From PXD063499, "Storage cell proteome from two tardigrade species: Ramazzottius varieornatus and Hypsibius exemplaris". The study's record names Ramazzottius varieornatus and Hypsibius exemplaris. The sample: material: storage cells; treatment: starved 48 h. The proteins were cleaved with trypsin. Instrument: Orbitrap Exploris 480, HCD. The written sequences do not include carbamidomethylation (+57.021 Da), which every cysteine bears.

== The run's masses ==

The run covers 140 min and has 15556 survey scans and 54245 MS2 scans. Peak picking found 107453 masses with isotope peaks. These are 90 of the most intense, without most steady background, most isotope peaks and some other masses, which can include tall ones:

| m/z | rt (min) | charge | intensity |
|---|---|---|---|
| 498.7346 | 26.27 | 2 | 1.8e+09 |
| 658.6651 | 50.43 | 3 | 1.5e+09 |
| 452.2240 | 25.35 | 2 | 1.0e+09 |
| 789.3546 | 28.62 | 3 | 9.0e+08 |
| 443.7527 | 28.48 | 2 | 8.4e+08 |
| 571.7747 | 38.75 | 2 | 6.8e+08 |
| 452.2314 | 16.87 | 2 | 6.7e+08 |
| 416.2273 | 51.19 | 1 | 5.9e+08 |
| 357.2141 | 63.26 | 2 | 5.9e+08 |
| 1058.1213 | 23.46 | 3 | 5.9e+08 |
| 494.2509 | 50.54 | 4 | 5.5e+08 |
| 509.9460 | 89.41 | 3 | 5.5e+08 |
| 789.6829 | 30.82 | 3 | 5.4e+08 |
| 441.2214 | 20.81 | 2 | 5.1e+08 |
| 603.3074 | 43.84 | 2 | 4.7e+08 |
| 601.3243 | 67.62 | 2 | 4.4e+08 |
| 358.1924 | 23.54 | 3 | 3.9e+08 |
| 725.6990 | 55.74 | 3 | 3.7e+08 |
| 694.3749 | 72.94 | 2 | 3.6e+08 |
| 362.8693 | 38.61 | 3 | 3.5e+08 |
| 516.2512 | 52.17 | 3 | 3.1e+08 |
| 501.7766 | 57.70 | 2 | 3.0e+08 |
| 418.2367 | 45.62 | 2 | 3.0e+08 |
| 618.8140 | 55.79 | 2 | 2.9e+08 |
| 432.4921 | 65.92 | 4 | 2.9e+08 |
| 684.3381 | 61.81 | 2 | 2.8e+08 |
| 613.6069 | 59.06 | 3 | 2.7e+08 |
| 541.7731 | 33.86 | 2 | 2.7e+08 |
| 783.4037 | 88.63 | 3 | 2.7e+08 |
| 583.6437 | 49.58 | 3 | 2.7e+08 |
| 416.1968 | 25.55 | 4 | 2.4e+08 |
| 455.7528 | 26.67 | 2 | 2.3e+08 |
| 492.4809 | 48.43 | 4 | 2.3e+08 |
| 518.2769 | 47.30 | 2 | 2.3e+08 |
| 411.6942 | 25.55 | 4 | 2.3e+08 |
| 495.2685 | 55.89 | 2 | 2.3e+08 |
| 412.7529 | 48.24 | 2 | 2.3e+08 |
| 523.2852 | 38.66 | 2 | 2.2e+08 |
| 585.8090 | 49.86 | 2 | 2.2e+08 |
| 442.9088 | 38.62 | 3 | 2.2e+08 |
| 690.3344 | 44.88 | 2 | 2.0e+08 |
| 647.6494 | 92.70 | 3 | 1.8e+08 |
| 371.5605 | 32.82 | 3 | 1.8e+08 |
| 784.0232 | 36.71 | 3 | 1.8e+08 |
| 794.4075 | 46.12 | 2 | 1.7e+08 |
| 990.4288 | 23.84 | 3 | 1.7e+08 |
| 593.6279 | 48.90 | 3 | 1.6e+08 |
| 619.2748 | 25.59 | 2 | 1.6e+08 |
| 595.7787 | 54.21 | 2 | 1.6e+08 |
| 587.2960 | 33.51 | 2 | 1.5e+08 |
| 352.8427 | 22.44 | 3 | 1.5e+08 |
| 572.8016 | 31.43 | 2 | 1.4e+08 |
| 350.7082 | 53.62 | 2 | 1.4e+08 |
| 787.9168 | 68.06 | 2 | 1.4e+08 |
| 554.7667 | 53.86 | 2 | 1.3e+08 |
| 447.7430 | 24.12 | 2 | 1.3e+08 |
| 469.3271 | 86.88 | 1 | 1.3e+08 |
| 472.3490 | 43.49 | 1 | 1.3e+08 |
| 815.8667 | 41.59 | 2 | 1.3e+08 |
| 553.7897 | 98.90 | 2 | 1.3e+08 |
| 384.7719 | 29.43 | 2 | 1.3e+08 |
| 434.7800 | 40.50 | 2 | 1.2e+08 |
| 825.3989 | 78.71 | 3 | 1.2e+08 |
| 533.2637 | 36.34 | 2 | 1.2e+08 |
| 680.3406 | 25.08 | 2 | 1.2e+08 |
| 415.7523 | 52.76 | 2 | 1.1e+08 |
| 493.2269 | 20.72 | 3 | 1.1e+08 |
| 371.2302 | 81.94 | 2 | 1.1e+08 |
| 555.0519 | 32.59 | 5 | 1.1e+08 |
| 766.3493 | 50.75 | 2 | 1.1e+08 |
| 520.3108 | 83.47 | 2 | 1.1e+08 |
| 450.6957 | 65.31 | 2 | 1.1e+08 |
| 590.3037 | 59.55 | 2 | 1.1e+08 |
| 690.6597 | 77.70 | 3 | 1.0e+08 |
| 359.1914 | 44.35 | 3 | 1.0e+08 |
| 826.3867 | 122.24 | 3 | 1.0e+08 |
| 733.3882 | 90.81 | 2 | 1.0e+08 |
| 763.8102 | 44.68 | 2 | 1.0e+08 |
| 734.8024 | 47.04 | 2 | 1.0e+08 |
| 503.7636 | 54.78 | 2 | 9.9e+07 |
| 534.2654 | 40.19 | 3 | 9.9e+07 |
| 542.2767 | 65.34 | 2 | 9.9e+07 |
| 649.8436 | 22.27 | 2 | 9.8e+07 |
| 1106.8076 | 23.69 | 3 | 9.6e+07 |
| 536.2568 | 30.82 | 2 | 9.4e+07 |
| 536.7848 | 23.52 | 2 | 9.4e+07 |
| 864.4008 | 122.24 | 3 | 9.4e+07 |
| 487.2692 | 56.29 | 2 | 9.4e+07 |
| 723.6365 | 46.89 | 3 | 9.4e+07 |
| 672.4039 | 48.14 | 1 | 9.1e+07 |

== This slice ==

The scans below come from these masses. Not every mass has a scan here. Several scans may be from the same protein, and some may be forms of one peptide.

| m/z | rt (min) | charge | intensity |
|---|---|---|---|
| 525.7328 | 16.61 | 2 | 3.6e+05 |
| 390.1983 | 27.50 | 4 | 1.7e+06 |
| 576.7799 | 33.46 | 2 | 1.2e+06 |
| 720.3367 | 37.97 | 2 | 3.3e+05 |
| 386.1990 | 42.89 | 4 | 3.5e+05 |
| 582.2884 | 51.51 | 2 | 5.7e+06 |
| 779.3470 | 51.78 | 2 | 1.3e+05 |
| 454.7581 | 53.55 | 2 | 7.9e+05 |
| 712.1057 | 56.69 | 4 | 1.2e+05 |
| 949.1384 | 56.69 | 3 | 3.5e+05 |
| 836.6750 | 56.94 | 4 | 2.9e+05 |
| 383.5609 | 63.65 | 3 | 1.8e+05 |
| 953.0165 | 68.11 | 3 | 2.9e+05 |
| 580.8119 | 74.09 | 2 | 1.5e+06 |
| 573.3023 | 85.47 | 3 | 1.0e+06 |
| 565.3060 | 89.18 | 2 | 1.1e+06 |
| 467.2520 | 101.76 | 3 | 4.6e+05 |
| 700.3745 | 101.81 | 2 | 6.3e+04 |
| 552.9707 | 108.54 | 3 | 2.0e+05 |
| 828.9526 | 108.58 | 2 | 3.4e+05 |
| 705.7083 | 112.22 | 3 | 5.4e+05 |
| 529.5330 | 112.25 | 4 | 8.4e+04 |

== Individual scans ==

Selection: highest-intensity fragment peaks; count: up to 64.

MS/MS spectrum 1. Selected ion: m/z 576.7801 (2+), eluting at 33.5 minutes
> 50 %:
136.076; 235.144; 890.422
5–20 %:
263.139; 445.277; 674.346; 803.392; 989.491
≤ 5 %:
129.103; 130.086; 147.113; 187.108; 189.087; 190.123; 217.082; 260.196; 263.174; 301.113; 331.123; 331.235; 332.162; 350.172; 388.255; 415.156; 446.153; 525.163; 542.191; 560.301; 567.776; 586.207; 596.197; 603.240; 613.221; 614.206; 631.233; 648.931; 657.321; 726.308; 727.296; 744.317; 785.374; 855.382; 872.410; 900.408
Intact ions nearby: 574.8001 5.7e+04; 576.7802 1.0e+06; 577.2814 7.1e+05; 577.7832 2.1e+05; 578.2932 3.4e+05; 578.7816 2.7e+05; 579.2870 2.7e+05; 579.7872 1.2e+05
Ions assigned:
ion	m/z
y1	147.113
y2	260.196
y3	331.235
y4	388.255
y5	445.277
y6	560.301
y7	674.346
y8	803.392
y9	890.422
y10	989.491
b2	263.139
b3	350.172
y1-H2O	129.103
y1-NH3	130.086
y7-NH3	657.321
y8-H2O	785.374
y9-H2O	872.410
b3-H2O	332.162
a2	235.144
precursor-H2O 2+	567.776
VS internal	187.108
SE-CO internal	189.087
SE internal	217.082
DGGA internal	301.113
SEN internal	331.123
SEND internal	446.153
Imm-Y	136.076
Sequences that fit:
1. YVSENDGGALK (0.99)

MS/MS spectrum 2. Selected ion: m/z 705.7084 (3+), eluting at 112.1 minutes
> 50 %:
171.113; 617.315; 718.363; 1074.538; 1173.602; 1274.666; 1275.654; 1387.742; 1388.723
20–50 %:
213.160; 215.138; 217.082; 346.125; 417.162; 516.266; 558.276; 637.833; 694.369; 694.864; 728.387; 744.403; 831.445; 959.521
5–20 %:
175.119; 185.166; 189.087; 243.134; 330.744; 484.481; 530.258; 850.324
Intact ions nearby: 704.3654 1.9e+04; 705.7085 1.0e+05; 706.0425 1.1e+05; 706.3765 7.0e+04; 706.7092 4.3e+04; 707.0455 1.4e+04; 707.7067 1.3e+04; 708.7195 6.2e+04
Ions assigned:
ion	m/z
y1	175.119
y4	516.266
y5	617.315
y6	718.363
y7	831.445
y8	959.521
y9	1074.538
y10	1173.602
y11	1274.666
y11 2+	637.833
y12	1387.742
y12 2+	694.369
b2	171.113
b7	728.387
LV-CO internal	185.166
SE-CO internal	189.087
LV internal	213.160
LT internal	215.138
SE internal	217.082
EL internal	243.134
SEE internal	346.125
ASEE internal	417.162
Sequences that fit:
1. VASEELVLTVDQLTTGFHR (0.99)

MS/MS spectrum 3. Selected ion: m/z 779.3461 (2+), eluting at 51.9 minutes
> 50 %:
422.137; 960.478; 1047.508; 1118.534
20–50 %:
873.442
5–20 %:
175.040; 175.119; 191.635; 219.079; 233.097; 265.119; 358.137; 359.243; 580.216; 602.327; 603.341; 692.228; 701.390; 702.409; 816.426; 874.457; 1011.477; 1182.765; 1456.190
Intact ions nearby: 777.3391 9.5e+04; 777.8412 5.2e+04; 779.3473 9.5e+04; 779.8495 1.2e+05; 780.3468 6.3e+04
Ions assigned:
ion	m/z
y1	175.119
y3	359.243
y5	602.327
y6	701.390
y7	816.426
y8	873.442
y9	960.478
y10	1047.508
y11	1118.534
b3-H2O	422.137
b5-H2O	580.216
a2	265.119
M(+15.99)A internal	219.079
Sequences that fit:
1. EYM(+15.99)ASSGDVNEALR (0.99)

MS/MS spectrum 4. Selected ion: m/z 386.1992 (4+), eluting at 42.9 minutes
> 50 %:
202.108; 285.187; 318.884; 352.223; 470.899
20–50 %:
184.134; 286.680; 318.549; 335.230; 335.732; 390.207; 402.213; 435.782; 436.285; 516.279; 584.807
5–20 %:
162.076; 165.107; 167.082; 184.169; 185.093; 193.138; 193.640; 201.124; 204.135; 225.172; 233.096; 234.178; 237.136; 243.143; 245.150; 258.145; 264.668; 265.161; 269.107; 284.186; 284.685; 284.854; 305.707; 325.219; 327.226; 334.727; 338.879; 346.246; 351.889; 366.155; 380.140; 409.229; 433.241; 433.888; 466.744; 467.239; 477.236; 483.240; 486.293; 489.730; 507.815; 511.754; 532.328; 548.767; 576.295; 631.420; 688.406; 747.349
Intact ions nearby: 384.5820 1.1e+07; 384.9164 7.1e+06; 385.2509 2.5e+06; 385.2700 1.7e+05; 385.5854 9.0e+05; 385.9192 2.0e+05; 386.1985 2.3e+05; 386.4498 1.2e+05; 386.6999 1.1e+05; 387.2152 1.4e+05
Ions assigned:
ion	m/z
y2	204.135
y4	433.241
y7 2+	409.229
y8 2+	466.744
y9 2+	516.279
y10 2+	584.807
y10 3+	390.207
y11 3+	433.888
y10-NH3 2+	576.295
Sequences that fit:
1. IEMHVDRLDTQGK (0.90)

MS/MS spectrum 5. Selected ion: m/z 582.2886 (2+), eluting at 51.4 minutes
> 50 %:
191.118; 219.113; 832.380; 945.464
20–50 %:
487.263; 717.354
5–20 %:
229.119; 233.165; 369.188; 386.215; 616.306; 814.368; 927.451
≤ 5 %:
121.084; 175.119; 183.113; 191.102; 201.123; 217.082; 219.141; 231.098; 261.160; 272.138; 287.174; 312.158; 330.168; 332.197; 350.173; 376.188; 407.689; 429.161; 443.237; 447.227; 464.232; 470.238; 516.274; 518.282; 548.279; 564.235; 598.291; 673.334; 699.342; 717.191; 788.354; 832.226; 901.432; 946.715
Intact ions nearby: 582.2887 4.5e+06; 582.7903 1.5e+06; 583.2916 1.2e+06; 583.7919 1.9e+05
Ions assigned:
ion	m/z
y1	175.119
y3	386.215
y4	487.263
y5	616.306
y6	717.354
y7	832.380
y8	945.464
b2	219.113
b3	332.197
b4	447.227
y2-NH3	272.138
y3-NH3	369.188
y4-NH3	470.238
y5-H2O	598.291
y6-H2O	699.342
y6-H2O 2+	350.173
y7-H2O	814.368
y7-H2O 2+	407.689
y8-H2O	927.451
y8-H2O 2+	464.232
a2	191.118
ID-CO internal	201.123
DT internal	217.082
ID internal	229.119
TE internal	231.098
FI-CO internal	233.165
FI internal	261.160
IDT-H2O internal	312.158
IDT internal	330.168
FID internal	376.188
Sequences that fit:
1. AFIDTETPNR (0.99)

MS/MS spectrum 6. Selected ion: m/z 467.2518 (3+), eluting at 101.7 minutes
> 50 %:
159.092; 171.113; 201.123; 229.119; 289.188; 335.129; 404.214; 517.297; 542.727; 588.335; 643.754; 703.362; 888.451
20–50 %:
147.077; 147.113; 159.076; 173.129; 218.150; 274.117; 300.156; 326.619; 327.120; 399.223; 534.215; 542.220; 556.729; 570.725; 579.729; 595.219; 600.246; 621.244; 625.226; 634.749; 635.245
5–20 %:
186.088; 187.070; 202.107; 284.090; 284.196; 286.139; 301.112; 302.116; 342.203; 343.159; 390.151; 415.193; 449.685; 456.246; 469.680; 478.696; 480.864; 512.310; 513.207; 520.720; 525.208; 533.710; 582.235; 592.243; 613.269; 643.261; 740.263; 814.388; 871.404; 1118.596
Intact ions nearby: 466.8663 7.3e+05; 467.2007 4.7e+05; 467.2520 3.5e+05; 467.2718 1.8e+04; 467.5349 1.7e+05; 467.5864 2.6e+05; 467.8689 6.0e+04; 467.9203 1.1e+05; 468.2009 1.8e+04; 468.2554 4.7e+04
Ions assigned:
ion	m/z
y1	147.113
y2	218.150
y3	289.188
y4	404.214
y5	517.297
y6	588.335
y7	703.362
y9	888.451
b2	171.113
b3	284.196
b4	399.223
b5	512.310
y2-NH3	201.123
y8-NH3	814.388
DLG internal	286.139
DAL internal	300.156
GQD internal	301.112
LID internal	342.203
Sequences that fit:
1. GLIDLGQDALDAAK (0.99)

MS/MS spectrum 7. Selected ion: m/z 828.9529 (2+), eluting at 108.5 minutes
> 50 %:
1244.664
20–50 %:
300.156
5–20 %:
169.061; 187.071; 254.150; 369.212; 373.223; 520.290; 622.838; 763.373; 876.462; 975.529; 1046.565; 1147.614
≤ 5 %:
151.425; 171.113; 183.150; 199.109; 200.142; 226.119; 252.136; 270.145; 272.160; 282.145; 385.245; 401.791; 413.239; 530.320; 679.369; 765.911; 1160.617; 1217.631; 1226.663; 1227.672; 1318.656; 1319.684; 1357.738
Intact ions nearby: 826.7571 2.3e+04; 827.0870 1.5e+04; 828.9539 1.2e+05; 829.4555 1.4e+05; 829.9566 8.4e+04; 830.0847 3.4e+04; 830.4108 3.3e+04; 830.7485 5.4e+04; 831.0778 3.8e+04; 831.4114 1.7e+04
Ions assigned:
ion	m/z
y3	373.223
y4	520.290
y6	763.373
y7	876.462
y8	975.529
y9	1046.565
y10	1147.614
y11	1244.664
y11 2+	622.838
y12	1357.738
y12 2+	679.369
b2	187.071
b3	300.156
b4	413.239
y11-H2O	1226.663
b2-H2O	169.061
b3-H2O	282.145
a3	272.160
a4	385.245
GI internal	171.113
PT internal	199.109
PTA-H2O internal	252.136
PTA internal	270.145
PTAV internal	369.212
y11-H2O isotope	1227.672
Sequences that fit:
1. EGIIPTAVLNEFPTR (0.99)

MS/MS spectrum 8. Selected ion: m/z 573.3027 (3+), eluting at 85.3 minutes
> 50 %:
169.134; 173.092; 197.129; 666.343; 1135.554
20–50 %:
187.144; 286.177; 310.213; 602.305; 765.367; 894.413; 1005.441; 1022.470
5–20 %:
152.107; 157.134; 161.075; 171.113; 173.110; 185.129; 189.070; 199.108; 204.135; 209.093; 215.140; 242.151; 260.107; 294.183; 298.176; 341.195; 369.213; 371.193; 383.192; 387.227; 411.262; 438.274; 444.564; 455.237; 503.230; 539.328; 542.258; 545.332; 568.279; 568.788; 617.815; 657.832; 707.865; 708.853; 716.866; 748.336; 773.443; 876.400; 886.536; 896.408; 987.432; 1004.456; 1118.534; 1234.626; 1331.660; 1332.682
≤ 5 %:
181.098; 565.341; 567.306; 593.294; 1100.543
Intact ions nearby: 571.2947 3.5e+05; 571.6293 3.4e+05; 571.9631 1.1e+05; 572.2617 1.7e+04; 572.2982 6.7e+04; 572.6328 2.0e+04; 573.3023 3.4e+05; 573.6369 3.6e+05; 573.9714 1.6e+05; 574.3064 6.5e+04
Ions assigned:
ion	m/z
y2	204.135
y3	341.195
y4	455.237
y5	602.305
y6	765.367
y6 2+	383.192
y7	894.413
y8	1022.470
y9	1135.554
y9 2+	568.279
y10	1234.626
y10 2+	617.815
y11 2+	666.343
y12 2+	716.866
b2	173.092
b3	286.177
b4	387.227
y6-NH3	748.336
y7-H2O	876.400
y8-H2O	1004.456
y8-NH3	1005.441
y8-NH3 2+	503.230
y9-NH3	1118.534
y11-NH3 2+	657.832
y12-H2O 2+	707.865
b4-H2O	369.213
b6-H2O	565.341
precursor-H2O 3+	567.306
AL-CO internal	157.134
PV-CO internal	169.134
TP-CO internal	171.113
TP-H2O internal	181.098
AL internal	185.129
LT-CO internal	187.144
PV internal	197.129
TP internal	199.108
LT internal	215.140
LQ internal	242.151
TPV internal	298.176
PVL internal	310.213
LQE internal	371.193
LTPV internal	411.262
PVLQ internal	438.274
Sequences that fit:
1. TALTPVLQEYFNHGK (0.99)

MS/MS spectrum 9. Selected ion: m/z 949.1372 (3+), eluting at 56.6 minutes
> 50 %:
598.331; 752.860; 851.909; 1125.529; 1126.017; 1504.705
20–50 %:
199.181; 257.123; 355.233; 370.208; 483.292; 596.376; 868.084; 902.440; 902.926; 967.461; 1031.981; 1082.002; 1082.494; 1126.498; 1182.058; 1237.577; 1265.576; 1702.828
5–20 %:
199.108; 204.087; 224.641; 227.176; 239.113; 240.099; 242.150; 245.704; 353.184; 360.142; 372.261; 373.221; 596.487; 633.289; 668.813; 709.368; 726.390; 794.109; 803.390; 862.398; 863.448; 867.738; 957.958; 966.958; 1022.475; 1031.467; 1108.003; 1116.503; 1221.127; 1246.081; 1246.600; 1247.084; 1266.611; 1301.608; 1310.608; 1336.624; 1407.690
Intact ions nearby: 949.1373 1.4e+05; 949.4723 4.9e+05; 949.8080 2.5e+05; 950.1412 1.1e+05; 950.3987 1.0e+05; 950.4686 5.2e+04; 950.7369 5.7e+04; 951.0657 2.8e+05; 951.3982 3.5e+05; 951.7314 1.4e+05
Ions assigned:
ion	m/z
y3	373.221
y5	598.331
y6	726.390
y7	863.448
y11	1265.576
y11 2+	633.289
y12	1336.624
y12 2+	668.813
y14	1504.705
y14 2+	752.860
y15 2+	803.390
y16	1702.828
y16 2+	851.909
y17 2+	902.440
y18 2+	966.958
y19 2+	1031.467
y20 2+	1082.002
y21 2+	1125.529
y22 2+	1182.058
y23 2+	1246.081
b2	227.176
b3	355.233
b4	483.292
b5	596.376
y6-NH3	709.368
y18-H2O 2+	957.958
y19-H2O 2+	1022.475
y21-H2O 2+	1116.503
y23-NH3 2+	1237.577
y24-NH3 2+	1301.608
a2	199.181
TP internal	199.108
IQ internal	242.150
QQ internal	257.123
TEE internal	360.142
IQQ internal	370.208
y18 2+ isotope	967.461
Sequences that fit:
1. LIQQLSTEETPTPAAGEESHQPQPTR (0.99)

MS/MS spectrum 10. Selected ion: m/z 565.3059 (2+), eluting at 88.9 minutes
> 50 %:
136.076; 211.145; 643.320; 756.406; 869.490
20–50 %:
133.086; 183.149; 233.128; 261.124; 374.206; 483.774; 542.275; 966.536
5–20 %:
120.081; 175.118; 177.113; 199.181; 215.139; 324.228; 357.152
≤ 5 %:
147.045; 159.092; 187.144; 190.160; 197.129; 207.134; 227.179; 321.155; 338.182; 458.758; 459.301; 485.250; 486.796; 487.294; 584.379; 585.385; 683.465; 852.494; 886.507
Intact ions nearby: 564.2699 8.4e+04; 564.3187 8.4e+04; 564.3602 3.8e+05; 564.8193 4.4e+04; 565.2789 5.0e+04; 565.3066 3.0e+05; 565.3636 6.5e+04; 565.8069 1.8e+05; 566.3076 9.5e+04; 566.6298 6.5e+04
Ions assigned:
ion	m/z
y1	175.118
y2	338.182
y3	485.250
y4	542.275
y5	643.320
y6	756.406
y7	869.490
y8	966.536
y8 2+	483.774
b2	261.124
b3	374.206
b4	487.294
y2-NH3	321.155
a2	233.128
PL-CO internal	183.149
IT-CO internal	187.144
IT-H2O internal	197.129
PL internal	211.145
IT internal	215.139
PLI internal	324.228
Imm-F	120.081
Imm-Y	136.076
Sequences that fit:
1. YPLITGFYR (0.99)

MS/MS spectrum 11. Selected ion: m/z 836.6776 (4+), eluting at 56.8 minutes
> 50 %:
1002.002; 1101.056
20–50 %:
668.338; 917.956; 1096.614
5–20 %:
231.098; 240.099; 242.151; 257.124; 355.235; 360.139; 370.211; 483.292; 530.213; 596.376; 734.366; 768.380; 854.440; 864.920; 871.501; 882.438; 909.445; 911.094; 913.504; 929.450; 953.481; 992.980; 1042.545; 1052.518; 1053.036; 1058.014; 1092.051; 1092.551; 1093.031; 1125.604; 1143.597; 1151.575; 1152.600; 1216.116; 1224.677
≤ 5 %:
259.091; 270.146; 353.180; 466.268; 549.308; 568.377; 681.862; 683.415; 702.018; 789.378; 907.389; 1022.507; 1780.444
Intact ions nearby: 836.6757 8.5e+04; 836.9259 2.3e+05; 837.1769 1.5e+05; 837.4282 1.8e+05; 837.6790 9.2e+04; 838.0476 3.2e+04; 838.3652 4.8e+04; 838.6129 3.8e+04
Against scan 9, the neutral mass is about 498.29 Da heavier. Shared peaks include scan 9's b3, b4 and b5. Moved by the same mass, divided by the ion's charge: scan 9's y3 to 871.501 (y7 here), y5 to 1096.614 (y9 here), y6 to 1224.677 (y10 here), y11 2+ to 882.438 (y15 2+ here), y12 2+ to 917.956 (y16 2+ here).
Ions assigned:
ion	m/z
y7	871.501
y9	1096.614
y10	1224.677
y15 2+	882.438
y16 2+	917.956
y17 2+	953.481
y18 2+	1002.002
y18 3+	668.338
y19 2+	1052.518
y19 3+	702.018
y20 2+	1101.056
y20 3+	734.366
y21 2+	1151.575
y22 2+	1216.116
b3	355.235
b4	483.292
b5	596.376
b6	683.415
b8	913.504
b9	1042.545
b10	1143.597
y16-NH3 2+	909.445
y20-H2O 2+	1092.051
y20-NH3 2+	1092.551
b4-NH3	466.268
TE internal	231.098
IQ internal	242.151
QQ internal	257.124
EE internal	259.091
TPA internal	270.146
TEE internal	360.139
IQQ internal	370.211
Sequences that fit:
1. LIQQLSTEETPTPAAGEESHQPQPTRLEQK (0.99)

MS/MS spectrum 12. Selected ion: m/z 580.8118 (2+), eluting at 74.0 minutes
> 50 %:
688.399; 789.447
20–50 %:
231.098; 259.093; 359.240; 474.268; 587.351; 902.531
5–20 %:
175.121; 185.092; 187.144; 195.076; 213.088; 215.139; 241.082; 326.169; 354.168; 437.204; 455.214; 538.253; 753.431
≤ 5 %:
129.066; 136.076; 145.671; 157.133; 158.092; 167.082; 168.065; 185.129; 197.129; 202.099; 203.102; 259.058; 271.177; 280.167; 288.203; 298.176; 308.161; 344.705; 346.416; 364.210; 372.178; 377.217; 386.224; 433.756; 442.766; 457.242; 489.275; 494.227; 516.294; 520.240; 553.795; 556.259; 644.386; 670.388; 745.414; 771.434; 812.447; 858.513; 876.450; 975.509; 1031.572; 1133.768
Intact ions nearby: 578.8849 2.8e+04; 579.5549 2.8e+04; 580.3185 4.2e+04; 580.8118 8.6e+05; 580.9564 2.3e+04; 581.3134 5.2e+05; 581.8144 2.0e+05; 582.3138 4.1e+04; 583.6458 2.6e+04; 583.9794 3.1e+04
Ions assigned:
ion	m/z
y1	175.121
y2	288.203
y3	359.240
y4	474.268
y5	587.351
y6	688.399
y6 2+	344.705
y7	789.447
y8	902.531
y9	1031.572
y9 2+	516.294
b2	259.093
b3	372.178
y1-NH3	158.092
y2-NH3	271.177
y4-NH3	457.242
y6-H2O	670.388
y7-H2O	771.434
y7-H2O 2+	386.224
y8-H2O 2+	442.766
b2-H2O	241.082
b3-H2O	354.168
b4-H2O	455.214
b5-H2O	556.259
a2	231.098
AL-CO internal	157.133
TT-H2O internal	185.092
AL internal	185.129
IT-CO internal	187.144
IT-H2O internal	197.129
TT internal	203.102
IT internal	215.139
Sequences that fit:
1. EEITTLDALR (0.99)

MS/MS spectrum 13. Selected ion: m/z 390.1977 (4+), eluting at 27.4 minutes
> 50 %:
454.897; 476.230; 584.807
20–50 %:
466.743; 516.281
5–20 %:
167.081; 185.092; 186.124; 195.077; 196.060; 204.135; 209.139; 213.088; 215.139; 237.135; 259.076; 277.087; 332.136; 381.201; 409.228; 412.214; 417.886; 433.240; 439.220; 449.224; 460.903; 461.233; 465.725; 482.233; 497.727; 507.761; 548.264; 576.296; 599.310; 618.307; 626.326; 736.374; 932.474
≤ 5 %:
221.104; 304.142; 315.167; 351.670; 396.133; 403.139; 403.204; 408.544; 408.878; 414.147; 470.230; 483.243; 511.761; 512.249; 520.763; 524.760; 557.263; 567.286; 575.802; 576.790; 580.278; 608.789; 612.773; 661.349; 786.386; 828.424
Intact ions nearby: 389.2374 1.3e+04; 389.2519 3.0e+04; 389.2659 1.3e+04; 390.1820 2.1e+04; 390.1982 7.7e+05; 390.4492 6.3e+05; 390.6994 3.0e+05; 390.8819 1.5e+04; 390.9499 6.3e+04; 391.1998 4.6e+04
Against scan 4, this peptide measures about 15.99 Da heavier. Recurring here: that scan's y2, y4, y7 2+, y8 2+, y9 2+ and y10 2+. Moved by the same mass, divided by the ion's charge: scan 4's y11 3+ to 439.220.
Ions assigned:
ion	m/z
y2	204.135
y4	433.240
y5	548.264
y6	661.349
y7 2+	409.228
y8	932.474
y8 2+	466.743
y9 2+	516.281
y10 2+	584.807
y11 3+	439.220
y12 3+	482.233
b7 2+	449.224
y2-H2O	186.124
y3-NH3	315.167
y9-NH3 2+	507.761
y10-H2O 2+	575.802
y10-NH3 2+	576.296
a2	215.139
EM(+15.99)H-H2O internal	396.133
EM(+15.99)H internal	414.147
Sequences that fit:
1. IEM(+15.99)HVDRLDTQGK (0.99)

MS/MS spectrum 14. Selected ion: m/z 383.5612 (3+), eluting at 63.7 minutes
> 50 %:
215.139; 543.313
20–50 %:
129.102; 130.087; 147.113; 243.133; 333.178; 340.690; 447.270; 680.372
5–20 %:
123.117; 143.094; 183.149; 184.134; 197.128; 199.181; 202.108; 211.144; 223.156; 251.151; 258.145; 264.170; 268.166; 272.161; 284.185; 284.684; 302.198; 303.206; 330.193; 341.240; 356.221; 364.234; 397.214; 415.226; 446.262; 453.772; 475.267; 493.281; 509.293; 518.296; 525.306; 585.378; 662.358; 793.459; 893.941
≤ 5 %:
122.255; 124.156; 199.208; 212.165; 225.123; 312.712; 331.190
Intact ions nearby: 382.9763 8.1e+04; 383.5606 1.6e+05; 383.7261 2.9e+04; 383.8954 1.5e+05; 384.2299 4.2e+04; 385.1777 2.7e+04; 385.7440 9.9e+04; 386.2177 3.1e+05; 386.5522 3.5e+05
Ions assigned:
ion	m/z
y1	147.113
y3	333.178
y4	446.262
y5	543.313
y5 2+	272.161
y6	680.372
y6 2+	340.690
y7	793.459
y8 2+	453.772
y9 2+	518.296
b2	243.133
b3	356.221
y1-H2O	129.102
y1-NH3	130.087
y2-H2O	258.145
y5-H2O	525.306
y6-H2O	662.358
y9-H2O 2+	509.293
b2-H2O	225.123
a2	215.139
PL-CO internal	183.149
PL internal	211.144
LH-CO internal	223.156
LH internal	251.151
PLG internal	268.166
LLH internal	364.234
ELLH internal	493.281
Sequences that fit:
1. IELLHPLGEK (0.99)

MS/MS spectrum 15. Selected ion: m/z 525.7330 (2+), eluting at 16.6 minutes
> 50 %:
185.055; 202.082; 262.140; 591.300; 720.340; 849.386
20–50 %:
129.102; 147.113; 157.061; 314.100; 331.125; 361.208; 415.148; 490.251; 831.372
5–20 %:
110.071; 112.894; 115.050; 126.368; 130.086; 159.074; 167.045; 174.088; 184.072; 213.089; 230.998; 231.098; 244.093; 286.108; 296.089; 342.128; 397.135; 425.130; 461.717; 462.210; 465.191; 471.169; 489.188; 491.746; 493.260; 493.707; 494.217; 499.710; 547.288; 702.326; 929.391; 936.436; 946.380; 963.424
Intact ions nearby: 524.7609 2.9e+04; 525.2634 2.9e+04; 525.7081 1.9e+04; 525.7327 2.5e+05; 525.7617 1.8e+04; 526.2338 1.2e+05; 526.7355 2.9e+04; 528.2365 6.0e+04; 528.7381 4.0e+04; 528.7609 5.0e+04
Ions assigned:
ion	m/z
y1	147.113
y2	262.140
y3	361.208
y4	490.251
y5	591.300
y6	720.340
y7	849.386
y8	963.424
b2	202.082
b3	331.125
y1-H2O	129.102
y1-NH3	130.086
y6-H2O	702.326
y7-H2O	831.372
b2-H2O	184.072
b2-NH3	185.055
b3-NH3	314.100
a2	174.088
ET-H2O internal	213.089
ET internal	231.098
NE internal	244.093
Sequences that fit:
1. SNEETEVDK (0.99)

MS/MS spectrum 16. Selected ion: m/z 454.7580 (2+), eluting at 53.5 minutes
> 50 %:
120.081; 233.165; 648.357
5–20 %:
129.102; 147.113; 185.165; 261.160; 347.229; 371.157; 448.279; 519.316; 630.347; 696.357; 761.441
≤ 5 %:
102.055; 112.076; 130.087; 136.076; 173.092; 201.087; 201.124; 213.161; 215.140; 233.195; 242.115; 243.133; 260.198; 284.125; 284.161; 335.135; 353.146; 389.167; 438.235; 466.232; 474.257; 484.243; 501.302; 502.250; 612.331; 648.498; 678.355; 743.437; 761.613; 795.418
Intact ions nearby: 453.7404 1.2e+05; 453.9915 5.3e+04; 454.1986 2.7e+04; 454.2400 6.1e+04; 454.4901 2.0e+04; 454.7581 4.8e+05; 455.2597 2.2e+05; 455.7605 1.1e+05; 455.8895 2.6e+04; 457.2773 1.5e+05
Ions assigned:
ion	m/z
y1	147.113
y2	260.198
y3	347.229
y4	448.279
y5	519.316
y6	648.357
y7	761.441
b2	261.160
y1-H2O	129.102
y1-NH3	130.087
y5-H2O	501.302
y6-H2O	630.347
y7-H2O	743.437
a2	233.165
AT internal	173.092
EA internal	201.087
SI internal	201.124
LE-CO internal	215.140
LE internal	243.133
EATS internal	389.167
Imm-E	102.055
Imm-F	120.081
Sequences that fit:
1. FLEATSIK (0.99)

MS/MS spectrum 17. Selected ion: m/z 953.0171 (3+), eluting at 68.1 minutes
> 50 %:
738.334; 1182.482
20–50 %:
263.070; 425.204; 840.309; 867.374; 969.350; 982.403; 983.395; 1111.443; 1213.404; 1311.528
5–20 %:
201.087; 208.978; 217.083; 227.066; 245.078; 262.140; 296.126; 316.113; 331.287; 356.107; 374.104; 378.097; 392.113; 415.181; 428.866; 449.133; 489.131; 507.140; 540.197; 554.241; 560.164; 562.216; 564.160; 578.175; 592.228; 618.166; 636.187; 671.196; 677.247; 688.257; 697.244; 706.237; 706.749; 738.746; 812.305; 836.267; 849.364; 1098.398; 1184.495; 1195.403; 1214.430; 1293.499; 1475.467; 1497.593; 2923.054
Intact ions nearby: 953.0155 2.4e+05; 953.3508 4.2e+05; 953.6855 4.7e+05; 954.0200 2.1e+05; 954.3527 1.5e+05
Ions assigned:
ion	m/z
y2	262.140
y3	425.204
y4	554.241
y6	738.334
y7	867.374
y8	982.403
y9	1111.443
y10	1182.482
y11	1311.528
y13	1497.593
b4	415.181
b5	562.216
b6	677.247
b7	840.309
b8	969.350
b9	1098.398
b10	1213.404
b12	1475.467
y7-H2O	849.364
y11-H2O	1293.499
b10-H2O	1195.403
AE internal	201.087
SE internal	217.083
DE-H2O internal	227.066
DE internal	245.078
M(+15.99)D internal	263.070
DAE internal	316.113
DEM(+15.99)-H2O internal	374.104
DM(+15.99)D internal	378.097
DEM(+15.99) internal	392.113
GDEM(+15.99) internal	449.133
DEM(+15.99)D internal	507.140
PSEYD internal	592.228
Sequences that fit:
1. LGDEM(+15.99)DYEEDM(+15.99)DAEAEDEPSEYDK (0.99)

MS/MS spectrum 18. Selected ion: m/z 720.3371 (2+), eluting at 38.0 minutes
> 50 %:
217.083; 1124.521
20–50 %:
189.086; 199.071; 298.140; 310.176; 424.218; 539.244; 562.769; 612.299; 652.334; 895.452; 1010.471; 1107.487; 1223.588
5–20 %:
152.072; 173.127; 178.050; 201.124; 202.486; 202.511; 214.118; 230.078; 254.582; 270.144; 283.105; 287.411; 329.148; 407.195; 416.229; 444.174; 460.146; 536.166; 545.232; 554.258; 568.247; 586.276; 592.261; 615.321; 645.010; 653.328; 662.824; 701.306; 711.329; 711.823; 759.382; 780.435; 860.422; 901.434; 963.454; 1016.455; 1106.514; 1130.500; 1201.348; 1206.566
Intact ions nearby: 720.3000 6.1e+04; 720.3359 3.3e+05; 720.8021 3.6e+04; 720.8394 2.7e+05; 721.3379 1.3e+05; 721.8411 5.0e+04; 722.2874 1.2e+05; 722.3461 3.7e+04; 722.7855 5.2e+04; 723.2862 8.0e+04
Ions assigned:
ion	m/z
y2	310.176
y3	424.218
y4	539.244
y5	652.334
y6	780.435
y7	895.452
y8	1010.471
y9	1124.521
y9 2+	562.769
y10	1223.588
y10 2+	612.299
y11 2+	662.824
b2	217.083
b8	901.434
b9	1016.455
b10	1130.500
y3-NH3	407.195
y9-H2O	1106.514
y9-NH3	1107.487
y9-NH3 2+	554.258
y10-NH3	1206.566
b2-H2O	199.071
b3-H2O	298.140
a2	189.086
precursor-H2O 2+	711.329
precursor-NH3 2+	711.823
TV-CO internal	173.127
TV internal	201.124
VN internal	214.118
ND internal	230.078
VND internal	329.148
VNDD internal	444.174
Sequences that fit:
1. DTVNDDKIDNYK (0.99)

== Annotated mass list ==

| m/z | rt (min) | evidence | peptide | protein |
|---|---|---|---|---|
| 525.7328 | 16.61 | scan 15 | SNEETEVDK | Programmed cell death protein 4 (A0A1D1V417) |
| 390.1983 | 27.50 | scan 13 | IEM(+15.99)HVDRLDTQGK | Uncharacterized protein (A0A1D1UMC1) |
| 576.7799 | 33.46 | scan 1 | YVSENDGGALK | Programmed cell death protein 4 (A0A1D1V417) |
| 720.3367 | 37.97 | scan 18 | DTVNDDKIDNYK | Uncharacterized protein (A0A1D1UMC1) |
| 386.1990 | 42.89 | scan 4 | IEMHVDRLDTQGK | Uncharacterized protein (A0A1D1UMC1) |
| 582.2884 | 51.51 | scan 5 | AFIDTETPNR | Uncharacterized protein (A0A1D1UMC1) |
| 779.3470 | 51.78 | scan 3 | EYM(+15.99)ASSGDVNEALR | Programmed cell death protein 4 (A0A1D1V417) |
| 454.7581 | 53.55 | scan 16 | FLEATSIK | Programmed cell death protein 4 (A0A1D1V417) |
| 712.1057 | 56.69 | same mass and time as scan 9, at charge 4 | LIQQLSTEETPTPAAGEESHQPQPTR | Programmed cell death protein 4 (A0A1D1V417) |
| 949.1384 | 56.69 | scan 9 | LIQQLSTEETPTPAAGEESHQPQPTR | Programmed cell death protein 4 (A0A1D1V417) |
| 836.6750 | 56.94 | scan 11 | LIQQLSTEETPTPAAGEESHQPQPTRLEQK | Programmed cell death protein 4 (A0A1D1V417) |
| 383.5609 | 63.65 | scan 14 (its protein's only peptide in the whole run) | IELLHPLGEK | Methylmalonyl-CoA epimerase, mitochondrial (A0A1D1V6Z4) (rests on one peptide) |
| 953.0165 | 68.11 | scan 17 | LGDEM(+15.99)DYEEDM(+15.99)DAEAEDEPSEYDK | Programmed cell death protein 4 (A0A1D1V417) |
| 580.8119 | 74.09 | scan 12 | EEITTLDALR | Programmed cell death protein 4 (A0A1D1V417) |
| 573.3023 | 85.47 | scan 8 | TALTPVLQEYFNHGK | Programmed cell death protein 4 (A0A1D1V417) |
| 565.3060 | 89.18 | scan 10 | YPLITGFYR | Uncharacterized protein (A0A1D1UMC1) |
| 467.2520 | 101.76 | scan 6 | GLIDLGQDALDAAK | Uncharacterized protein (A0A1D1UMC1) |
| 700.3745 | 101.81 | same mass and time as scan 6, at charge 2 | GLIDLGQDALDAAK | Uncharacterized protein (A0A1D1UMC1) |
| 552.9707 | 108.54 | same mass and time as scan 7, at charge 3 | EGIIPTAVLNEFPTR | Programmed cell death protein 4 (A0A1D1V417) |
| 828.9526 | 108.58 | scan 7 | EGIIPTAVLNEFPTR | Programmed cell death protein 4 (A0A1D1V417) |
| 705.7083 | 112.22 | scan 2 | VASEELVLTVDQLTTGFHR | Programmed cell death protein 4 (A0A1D1V417) |
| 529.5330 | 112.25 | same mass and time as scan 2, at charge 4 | VASEELVLTVDQLTTGFHR | Programmed cell death protein 4 (A0A1D1V417) |

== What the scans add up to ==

- Scans 1, 2, 3, 7, 8, 9, 11, 12, 15, 16 and 17: 11 peptides of Programmed cell death protein 4 (RvY_07243-1, A0A1D1V417). These scans cover residues 28-66, 135-158, 164-188, 195-202, 351-364, 404-422, 451-465 and 470-480 of its 509 residues.
- Scans 4, 5, 6, 10, 13 and 18: 5 peptides of Uncharacterized protein (RvY_03214-1, A0A1D1UMC1). These scans cover residues 22-57, 76-85 and 138-149 of its 213 residues.